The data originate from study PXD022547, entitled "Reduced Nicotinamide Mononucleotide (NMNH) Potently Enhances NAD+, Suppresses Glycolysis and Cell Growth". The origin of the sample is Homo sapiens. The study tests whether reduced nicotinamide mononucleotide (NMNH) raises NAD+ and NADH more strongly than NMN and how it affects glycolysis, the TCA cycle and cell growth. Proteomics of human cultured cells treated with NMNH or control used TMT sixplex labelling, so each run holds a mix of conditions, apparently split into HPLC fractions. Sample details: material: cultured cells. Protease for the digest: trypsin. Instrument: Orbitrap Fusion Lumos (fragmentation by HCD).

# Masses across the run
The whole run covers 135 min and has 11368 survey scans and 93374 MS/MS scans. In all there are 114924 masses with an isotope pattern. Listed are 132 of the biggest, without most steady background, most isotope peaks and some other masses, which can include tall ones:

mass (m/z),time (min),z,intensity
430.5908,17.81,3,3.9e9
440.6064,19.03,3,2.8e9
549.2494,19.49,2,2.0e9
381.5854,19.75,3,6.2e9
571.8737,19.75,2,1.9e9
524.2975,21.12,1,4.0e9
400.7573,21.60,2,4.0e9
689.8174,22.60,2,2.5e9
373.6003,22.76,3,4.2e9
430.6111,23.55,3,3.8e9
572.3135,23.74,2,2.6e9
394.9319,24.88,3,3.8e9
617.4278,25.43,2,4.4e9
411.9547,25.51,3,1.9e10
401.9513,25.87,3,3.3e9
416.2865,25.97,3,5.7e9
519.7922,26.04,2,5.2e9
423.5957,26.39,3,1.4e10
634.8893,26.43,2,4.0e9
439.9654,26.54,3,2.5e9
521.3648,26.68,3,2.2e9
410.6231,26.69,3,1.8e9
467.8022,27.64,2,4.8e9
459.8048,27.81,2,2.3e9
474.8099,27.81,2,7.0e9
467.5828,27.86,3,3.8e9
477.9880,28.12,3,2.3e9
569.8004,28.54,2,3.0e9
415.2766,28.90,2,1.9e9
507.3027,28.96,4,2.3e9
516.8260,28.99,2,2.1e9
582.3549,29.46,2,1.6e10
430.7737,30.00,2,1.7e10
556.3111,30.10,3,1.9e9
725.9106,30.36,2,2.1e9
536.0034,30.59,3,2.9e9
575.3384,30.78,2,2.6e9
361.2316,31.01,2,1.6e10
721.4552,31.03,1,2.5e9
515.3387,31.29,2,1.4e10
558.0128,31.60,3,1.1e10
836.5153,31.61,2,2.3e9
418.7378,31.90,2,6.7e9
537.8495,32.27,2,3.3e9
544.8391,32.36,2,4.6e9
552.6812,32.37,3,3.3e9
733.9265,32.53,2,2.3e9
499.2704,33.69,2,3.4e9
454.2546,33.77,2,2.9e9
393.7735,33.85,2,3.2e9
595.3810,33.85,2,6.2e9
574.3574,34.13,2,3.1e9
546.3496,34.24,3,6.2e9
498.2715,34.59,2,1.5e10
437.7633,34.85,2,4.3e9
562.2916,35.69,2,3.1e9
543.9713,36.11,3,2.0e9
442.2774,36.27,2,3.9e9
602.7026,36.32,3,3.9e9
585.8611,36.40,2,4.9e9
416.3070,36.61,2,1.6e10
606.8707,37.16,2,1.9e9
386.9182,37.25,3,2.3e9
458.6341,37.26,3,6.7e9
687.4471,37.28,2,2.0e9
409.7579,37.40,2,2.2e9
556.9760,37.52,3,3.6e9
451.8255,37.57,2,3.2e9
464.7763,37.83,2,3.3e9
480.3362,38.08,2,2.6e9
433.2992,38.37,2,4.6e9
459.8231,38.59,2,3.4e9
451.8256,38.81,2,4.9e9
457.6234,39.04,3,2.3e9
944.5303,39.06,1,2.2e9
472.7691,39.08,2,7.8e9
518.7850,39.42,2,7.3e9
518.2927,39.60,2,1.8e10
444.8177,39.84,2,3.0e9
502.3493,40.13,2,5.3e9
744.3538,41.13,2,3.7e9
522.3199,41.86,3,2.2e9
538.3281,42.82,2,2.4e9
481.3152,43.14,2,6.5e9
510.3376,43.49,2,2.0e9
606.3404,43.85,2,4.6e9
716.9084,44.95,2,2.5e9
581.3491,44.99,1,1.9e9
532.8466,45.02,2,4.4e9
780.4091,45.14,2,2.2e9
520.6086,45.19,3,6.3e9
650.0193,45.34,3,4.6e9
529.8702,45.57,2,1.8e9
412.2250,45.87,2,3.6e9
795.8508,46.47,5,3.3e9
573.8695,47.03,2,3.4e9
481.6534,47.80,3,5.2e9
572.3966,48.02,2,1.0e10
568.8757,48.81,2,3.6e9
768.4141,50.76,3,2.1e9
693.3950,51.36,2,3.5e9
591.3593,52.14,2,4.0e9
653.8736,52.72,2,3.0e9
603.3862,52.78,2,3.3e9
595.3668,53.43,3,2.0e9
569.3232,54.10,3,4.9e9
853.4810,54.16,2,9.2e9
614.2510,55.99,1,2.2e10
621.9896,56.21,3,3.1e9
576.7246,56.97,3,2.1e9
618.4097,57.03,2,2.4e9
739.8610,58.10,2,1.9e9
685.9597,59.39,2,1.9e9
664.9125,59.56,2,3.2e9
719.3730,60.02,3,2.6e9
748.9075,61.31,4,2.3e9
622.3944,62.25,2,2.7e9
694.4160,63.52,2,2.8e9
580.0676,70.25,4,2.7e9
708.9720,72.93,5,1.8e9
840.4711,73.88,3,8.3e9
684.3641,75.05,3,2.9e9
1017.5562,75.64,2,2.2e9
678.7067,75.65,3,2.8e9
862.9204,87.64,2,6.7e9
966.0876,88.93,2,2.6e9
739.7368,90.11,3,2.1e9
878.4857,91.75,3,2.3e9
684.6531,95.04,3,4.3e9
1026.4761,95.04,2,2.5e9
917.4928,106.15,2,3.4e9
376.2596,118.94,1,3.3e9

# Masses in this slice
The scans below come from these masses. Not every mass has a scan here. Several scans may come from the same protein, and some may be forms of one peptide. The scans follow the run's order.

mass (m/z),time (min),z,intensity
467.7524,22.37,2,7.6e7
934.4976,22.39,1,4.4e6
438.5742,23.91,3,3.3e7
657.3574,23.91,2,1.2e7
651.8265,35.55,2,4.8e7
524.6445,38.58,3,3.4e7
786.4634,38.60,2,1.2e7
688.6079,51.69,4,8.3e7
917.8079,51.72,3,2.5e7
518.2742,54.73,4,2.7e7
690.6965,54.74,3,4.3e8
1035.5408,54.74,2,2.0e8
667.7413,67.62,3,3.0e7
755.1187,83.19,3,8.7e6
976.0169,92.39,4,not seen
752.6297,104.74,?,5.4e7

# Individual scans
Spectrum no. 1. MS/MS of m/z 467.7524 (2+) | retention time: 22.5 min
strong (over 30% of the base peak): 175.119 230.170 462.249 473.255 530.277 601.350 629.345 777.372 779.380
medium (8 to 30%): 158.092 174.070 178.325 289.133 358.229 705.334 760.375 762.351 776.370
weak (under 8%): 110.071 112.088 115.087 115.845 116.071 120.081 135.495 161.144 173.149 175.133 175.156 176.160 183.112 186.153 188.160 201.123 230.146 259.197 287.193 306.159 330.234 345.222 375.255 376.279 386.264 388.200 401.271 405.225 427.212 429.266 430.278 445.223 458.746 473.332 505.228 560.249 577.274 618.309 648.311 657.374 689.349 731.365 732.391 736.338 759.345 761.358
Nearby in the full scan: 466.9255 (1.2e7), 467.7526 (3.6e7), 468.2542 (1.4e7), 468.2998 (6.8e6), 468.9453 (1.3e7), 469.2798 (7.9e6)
Explained peaks:
imm. R-17	112.088
y1-17	158.092
y1	175.119
intact tag	230.170
a1	259.197
b1	287.193
y2-17	289.133
y2	306.159
a2	330.234
b2	358.229
y3-17	388.200
y3	405.225
y4-17	445.223
p-18^2	458.746
y4	462.249
b3	473.255
b4	530.277
y5-17	560.249
y5	577.274
a5	601.350
b5	629.345
y6	648.311
Possible peptides: {"(+229.16)-GADGVMR": "99%"}

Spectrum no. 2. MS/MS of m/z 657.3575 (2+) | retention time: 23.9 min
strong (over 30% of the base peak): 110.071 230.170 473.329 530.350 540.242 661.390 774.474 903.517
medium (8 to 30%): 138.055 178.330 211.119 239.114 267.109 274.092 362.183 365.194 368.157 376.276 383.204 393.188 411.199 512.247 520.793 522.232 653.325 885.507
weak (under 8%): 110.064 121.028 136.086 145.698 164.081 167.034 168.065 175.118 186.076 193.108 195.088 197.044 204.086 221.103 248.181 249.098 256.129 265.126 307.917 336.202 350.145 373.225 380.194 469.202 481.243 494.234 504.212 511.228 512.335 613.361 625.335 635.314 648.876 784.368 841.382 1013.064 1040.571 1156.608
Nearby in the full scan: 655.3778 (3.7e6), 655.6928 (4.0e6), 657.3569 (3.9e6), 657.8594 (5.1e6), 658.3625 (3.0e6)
Explained peaks:
imm. H	110.071
int. TH-28	211.119
int. TH-18	221.103
intact tag	230.170
int. TH	239.114
int. HE-18	249.098
b3-18	256.129
int. HE	267.109
int. THE-18	350.145
int. HEI-18	362.183
int. THE	368.157
y1	376.276
int. HEI	380.194
a4	383.204
b4-18	393.188
b4	411.199
int. TTHE	469.202
y2	473.329
int. THEI	481.243
a5	512.247
y7^2	520.793
b5-18	522.232
y3	530.350
b5	540.242
a6	625.335
b6-18	635.314
b6	653.325
y4	661.390
y5	774.474
b7	784.368
b8	841.382
y6-18	885.507
y6	903.517
y7	1040.571
Possible peptides: {"ATTHEIMGPK(+229.16)": "99%"}

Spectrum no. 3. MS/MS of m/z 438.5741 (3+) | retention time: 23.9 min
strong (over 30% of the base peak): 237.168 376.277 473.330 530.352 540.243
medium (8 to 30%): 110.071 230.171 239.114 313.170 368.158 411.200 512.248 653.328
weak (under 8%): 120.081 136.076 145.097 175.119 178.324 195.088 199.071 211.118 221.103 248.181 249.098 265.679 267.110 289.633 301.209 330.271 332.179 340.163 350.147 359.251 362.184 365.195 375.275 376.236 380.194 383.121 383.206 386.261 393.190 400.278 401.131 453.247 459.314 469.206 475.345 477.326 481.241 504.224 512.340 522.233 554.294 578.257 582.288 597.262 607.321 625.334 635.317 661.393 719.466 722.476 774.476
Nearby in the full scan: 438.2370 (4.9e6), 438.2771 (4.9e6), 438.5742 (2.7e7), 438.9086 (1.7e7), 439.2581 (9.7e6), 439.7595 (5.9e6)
The same neutral mass as scan 2, at another charge and at about the same time. Shared peaks include that scan's b4, b5, b6, y1, y2, y3, y4 and y5.
Explained peaks:
imm. H	110.071
a2	145.097
int. TH-28	211.118
int. TH-18	221.103
intact tag	230.171
y2^2	237.168
int. TH	239.114
int. HE-18	249.098
y3^2	265.679
int. HE	267.110
int. TTH	340.163
int. THE-18	350.147
y1-17	359.251
int. HEI-18	362.184
int. THE	368.158
y1	376.277
int. HEI	380.194
a4	383.206
b4-18	393.190
b4	411.200
int. TTHE	469.206
y2	473.330
int. THEI	481.241
a5	512.248
y3-18	512.340
b5-18	522.233
y3	530.352
b5	540.243
a6	625.334
b6-18	635.317
b6	653.328
y4	661.393
y5	774.476
Possible peptides: {"ATTHEIMGPK(+229.16)": "99%"}

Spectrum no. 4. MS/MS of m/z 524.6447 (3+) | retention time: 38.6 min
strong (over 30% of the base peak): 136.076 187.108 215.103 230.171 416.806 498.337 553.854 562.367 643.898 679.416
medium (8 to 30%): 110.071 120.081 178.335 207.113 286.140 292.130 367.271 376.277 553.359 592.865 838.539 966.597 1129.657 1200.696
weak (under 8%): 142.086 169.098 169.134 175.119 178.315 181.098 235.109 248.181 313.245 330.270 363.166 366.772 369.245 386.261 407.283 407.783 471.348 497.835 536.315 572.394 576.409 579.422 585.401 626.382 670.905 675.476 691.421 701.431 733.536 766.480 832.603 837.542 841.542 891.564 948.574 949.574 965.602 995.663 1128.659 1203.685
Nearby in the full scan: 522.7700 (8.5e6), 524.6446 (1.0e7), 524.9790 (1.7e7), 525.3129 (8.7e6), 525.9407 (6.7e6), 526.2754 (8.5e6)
Explained peaks:
imm. Y	136.076
a2	187.108
int. AY-28	207.113
b2	215.103
intact tag	230.171
int. AY	235.109
b3	286.140
int. YQ	292.130
int. AYQ	363.166
y2^2	367.271
y1	376.277
y3^2	416.806
y4^2	498.337
y5-17^2	553.854
y5^2	562.367
y6^2	643.898
y7-17^2	670.905
y7^2	679.416
y2	733.536
y3	832.603
y4	995.663
Possible peptides: {"DVAYQYVK(+229.16)K(+229.16)": "99%"}

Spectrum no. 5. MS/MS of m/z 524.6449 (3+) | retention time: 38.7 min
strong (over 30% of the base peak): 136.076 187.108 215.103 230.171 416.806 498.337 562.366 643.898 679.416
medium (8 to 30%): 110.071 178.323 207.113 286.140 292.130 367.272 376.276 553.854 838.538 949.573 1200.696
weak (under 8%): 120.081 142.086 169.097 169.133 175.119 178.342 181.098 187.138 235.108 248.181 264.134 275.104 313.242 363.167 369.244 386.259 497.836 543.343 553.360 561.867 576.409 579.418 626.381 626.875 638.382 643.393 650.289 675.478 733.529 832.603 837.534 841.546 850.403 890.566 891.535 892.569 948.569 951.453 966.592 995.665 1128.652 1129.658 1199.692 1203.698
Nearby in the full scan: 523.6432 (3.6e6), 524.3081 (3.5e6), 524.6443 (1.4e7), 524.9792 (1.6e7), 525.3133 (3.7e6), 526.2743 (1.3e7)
Same precursor as scan 4 and at about the same time. Shared peaks include that scan's y2^2, y3, y3^2, y4, y4^2, y5^2, y6^2 and y7^2.
Explained peaks:
imm. Y	136.076
a2	187.108
int. AY-28	207.113
b2	215.103
intact tag	230.171
int. AY	235.108
int. YQ-28	264.134
b3	286.140
int. YQ	292.130
int. AYQ	363.167
y2^2	367.272
y1	376.276
y3^2	416.806
y4^2	498.337
y5-17^2	553.854
y5^2	562.366
y6^2	643.898
y7^2	679.416
y2	733.529
y3	832.603
y4	995.665
Possible peptides: {"DVAYQYVK(+229.16)K(+229.16)": "99%"}

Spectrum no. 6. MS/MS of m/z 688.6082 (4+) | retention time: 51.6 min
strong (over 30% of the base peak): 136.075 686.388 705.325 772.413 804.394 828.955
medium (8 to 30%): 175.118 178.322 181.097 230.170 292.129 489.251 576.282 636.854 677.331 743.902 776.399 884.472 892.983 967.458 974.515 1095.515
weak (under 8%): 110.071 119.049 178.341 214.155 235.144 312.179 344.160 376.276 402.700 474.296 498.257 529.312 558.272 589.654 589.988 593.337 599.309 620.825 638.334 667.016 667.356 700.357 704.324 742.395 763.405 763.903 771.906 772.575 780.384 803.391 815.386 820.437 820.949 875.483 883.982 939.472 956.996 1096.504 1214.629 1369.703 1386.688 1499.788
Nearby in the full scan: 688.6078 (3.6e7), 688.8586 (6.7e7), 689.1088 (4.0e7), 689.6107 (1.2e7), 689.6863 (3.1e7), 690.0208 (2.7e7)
Explained peaks:
imm. H	110.071
imm. Y	136.075
y1	175.118
intact tag	230.170
int. YQ	292.129
y2	312.179
b3	489.251
y3	498.257
y6^2	529.312
b4-18	558.272
b4	576.282
y7^2	593.337
y4	599.309
y8^2	636.854
a5	677.331
y9^2	686.388
y5	700.357
b5	705.325
y10^2	743.902
y11-18^2	763.405
y11-17^2	763.903
y11^2	772.413
a6	776.399
b6	804.394
y12-17^2	820.437
y12^2	828.955
y13-18^2	883.982
y13-17^2	884.472
y13^2	892.983
b7	967.458
y14^2	974.515
b8	1095.515
Possible peptides: {"(+229.16)-SGDSEVYQLGDVSQK(+229.16)TTWHR": "99%"}

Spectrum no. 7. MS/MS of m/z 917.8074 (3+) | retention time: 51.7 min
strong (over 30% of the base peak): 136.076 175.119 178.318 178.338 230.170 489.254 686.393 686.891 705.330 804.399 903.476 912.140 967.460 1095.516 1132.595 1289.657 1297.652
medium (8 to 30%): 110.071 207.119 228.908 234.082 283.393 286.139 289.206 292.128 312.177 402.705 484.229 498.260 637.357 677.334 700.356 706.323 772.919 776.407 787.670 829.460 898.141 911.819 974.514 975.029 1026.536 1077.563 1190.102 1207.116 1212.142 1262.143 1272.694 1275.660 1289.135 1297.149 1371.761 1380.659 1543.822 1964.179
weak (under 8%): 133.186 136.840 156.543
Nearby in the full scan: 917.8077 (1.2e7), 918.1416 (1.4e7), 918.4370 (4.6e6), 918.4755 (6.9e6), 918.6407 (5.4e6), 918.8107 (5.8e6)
The same neutral mass as scan 6, at another charge and at about the same time. Recurring here: that scan's b7, b8, y1, y2, y3, y5, y9^2 and y14^2.
Explained peaks:
imm. H	110.071
imm. Y	136.076
y1	175.119
intact tag	230.170
int. LGD	286.139
a1	289.206
int. YQ	292.128
y2	312.177
b3	489.254
y3	498.260
a5	677.334
y9^2	686.393
y9^2 iso1	686.891
y5	700.356
b5	705.330
b6	804.399
p-18^3	911.819
p-17^3	912.140
b7	967.460
y14^2	974.514
b15^2	1026.536
b8	1095.516
y8	1272.694
b19^2	1289.135
y9	1371.761
b11	1380.659
y11	1543.822
Possible peptides: {"(+229.16)-SGDSEVYQLGDVSQK(+229.16)TTWHR": "99%"}

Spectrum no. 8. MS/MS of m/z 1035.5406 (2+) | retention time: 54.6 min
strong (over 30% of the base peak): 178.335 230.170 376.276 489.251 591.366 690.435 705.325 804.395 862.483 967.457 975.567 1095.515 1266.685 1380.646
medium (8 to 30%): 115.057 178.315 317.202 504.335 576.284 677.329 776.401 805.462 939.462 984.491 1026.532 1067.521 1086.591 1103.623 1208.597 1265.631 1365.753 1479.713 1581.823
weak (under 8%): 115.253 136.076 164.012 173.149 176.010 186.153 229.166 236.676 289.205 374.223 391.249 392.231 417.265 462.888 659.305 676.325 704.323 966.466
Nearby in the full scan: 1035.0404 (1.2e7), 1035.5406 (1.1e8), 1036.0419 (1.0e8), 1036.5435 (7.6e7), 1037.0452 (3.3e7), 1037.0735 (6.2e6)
Compared with scan 7, this peptide measures about 681.33 Da lighter. The peaks in common include scan 7's b3, b5, b6, b7, b8 and b11. Shifted by that mass: that scan's y8 to 591.366 (y3 here), y9 to 690.435 (y4 here), y11 to 862.483 (y6 here).
Explained peaks:
imm. Y	136.076
intact tag	230.170
a1	289.205
b1	317.202
b2	374.223
y1	376.276
b3	489.251
y2	504.335
b4	576.284
y3	591.366
a5	677.329
y4	690.435
b5	705.325
a6	776.401
b6	804.395
y5	805.462
y6	862.483
a7	939.462
b7	967.457
y7	975.567
p-18^2	1026.532
a8	1067.521
y8-17	1086.591
b8	1095.515
y8	1103.623
b9	1208.597
b10	1265.631
y9	1266.685
y10	1365.753
b11	1380.646
b12	1479.713
y12	1581.823
Possible peptides: {"(+229.16)-SGDSEVYQLGDVSQK(+229.16)": "99%"}

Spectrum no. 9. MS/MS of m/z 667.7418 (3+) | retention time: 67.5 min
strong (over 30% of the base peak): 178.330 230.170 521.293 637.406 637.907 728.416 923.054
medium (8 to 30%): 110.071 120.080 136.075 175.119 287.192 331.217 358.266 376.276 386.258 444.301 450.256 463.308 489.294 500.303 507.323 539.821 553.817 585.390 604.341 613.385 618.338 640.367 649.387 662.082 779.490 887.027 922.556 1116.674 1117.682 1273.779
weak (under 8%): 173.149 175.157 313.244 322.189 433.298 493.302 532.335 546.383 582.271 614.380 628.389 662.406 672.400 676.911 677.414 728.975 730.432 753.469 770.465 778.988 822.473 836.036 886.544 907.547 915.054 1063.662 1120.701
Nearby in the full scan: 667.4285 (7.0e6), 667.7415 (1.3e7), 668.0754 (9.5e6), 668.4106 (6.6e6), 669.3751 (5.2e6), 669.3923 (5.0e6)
Explained peaks:
intact tag	230.170
b1	287.192
a2	358.266
y1	376.276
b2	386.258
y2	463.308
b3	500.303
y5^2	532.335
a4	585.390
b4	613.385
y7^2	637.406
y7^2 iso1	637.907
y3	649.387
b9^2	676.911
b9^2 iso1	677.414
b5	728.416
y5	1063.662
Possible peptides: {"(+229.16)-GVNLDPLGK(+229.16)WSK(+229.16)": "99%"}

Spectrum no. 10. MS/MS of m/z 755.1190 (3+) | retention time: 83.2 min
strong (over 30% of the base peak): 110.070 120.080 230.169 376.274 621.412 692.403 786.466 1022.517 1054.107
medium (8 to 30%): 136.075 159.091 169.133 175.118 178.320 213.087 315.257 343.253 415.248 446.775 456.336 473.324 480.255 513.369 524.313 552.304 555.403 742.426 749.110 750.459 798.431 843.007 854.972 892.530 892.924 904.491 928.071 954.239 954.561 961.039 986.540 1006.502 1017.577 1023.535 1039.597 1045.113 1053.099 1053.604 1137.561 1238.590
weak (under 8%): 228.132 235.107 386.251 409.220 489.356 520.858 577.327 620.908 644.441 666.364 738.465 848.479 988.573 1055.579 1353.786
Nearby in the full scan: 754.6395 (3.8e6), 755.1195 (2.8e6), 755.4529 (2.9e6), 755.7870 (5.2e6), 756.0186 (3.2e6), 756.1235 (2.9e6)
Explained peaks:
imm. F	120.080
y1	175.118
intact tag	230.169
int. SF	235.107
a1	315.257
b1	343.253
y3	409.220
b2	456.336
y4	480.255
b5^2	513.369
b3	555.403
b7^2	621.412
y6	692.403
p-18^3	749.110
b10^2	786.466
y12^2	798.431
b11^2	843.007
y13^2	854.972
b12^2	892.530
y14^2	904.491
b13^2	928.071
y15^2	961.039
y9	1022.517
b15^2	1045.113
y10	1137.561
y11	1238.590
Possible peptides: {"(+229.16)-ILVLK(+229.16)TDSQDLVASFR": "99%"}

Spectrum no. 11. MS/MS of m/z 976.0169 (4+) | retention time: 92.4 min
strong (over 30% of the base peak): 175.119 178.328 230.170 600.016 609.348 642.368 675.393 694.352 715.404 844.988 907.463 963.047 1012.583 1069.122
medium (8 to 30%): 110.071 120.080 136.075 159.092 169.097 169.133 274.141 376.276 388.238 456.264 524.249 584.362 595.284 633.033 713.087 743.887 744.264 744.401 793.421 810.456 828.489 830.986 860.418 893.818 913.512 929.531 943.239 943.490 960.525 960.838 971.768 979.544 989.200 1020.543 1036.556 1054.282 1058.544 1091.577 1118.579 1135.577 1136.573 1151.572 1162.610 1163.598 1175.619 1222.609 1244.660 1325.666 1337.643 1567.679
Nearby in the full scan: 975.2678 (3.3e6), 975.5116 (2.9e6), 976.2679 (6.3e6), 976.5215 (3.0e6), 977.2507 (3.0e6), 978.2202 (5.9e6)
Explained peaks:
imm. H	110.071
imm. F	120.080
int. AP	169.097
y1	175.119
intact tag	230.170
b2	388.238
y4	524.249
b4	584.362
y5	595.284
b13^3	609.348
b14^3	642.368
b15^3	675.393
y6	694.352
b16^3	713.087
b5	715.404
y7	793.421
b6	828.489
b12^2	844.988
y8	907.463
b13^2	913.512
b7	929.531
b23^3	960.838
b14^2	963.047
b15^2	1012.583
y9	1020.543
b25^3	1036.556
b16^2	1069.122
y10	1135.577
y10 iso1	1136.573
y11	1222.609
b10	1244.660
y12	1337.643
y14	1567.679
Possible peptides: {"(+229.16)-SAPVMLTLSDSK(+229.16)HVVLPVDDDSDLNVVASFDR via the M+1 peak": "99%"}

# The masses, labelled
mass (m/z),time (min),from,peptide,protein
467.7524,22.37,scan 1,(+229.16)-GADGVMR,PICALM (or a close relative)
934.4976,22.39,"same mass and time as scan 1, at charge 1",(+229.16)-GADGVMR,PICALM (or a close relative)
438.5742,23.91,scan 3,ATTHEIMGPK(+229.16),PICALM
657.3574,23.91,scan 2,ATTHEIMGPK(+229.16),PICALM
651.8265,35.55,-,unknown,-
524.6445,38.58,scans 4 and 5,DVAYQYVK(+229.16)K(+229.16),SSBP1
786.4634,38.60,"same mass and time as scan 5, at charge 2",DVAYQYVK(+229.16)K(+229.16),SSBP1
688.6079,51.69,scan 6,(+229.16)-SGDSEVYQLGDVSQK(+229.16)TTWHR,SSBP1
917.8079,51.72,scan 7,(+229.16)-SGDSEVYQLGDVSQK(+229.16)TTWHR,SSBP1
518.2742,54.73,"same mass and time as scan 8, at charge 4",(+229.16)-SGDSEVYQLGDVSQK(+229.16),SSBP1
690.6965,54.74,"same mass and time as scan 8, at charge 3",(+229.16)-SGDSEVYQLGDVSQK(+229.16),SSBP1
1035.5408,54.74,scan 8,(+229.16)-SGDSEVYQLGDVSQK(+229.16),SSBP1
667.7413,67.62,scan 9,(+229.16)-GVNLDPLGK(+229.16)WSK(+229.16),NOP2
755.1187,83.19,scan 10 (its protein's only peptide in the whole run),(+229.16)-ILVLK(+229.16)TDSQDLVASFR,RBBP5 (rests on one peptide)
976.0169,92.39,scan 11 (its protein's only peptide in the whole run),(+229.16)-SAPVMLTLSDSK(+229.16)HVVLPVDDDSDLNVVASFDR via the M+1 peak,RBBP5 (rests on one peptide)
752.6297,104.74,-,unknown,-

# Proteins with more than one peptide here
- Scans 1, 2 and 3: 2 peptides of Phosphatidylinositol-binding clathrin assembly protein (PICALM, Q13492). These scans cover residues 29-38 and 151-157 of its 652 residues. 1 of the peptides could also come from a close relative.
- Scans 4, 5, 6, 7 and 8: 3 peptides of Single-stranded DNA-binding protein, mitochondrial (SSBP1, Q04837). These scans cover residues 67-86 and 96-104 of its 148 residues.
- Scans 10 and 11: 2 peptides of Retinoblastoma-binding protein 5 (RBBP5, Q15291). These scans cover residues 130-161 and 175-190 of its 538 residues.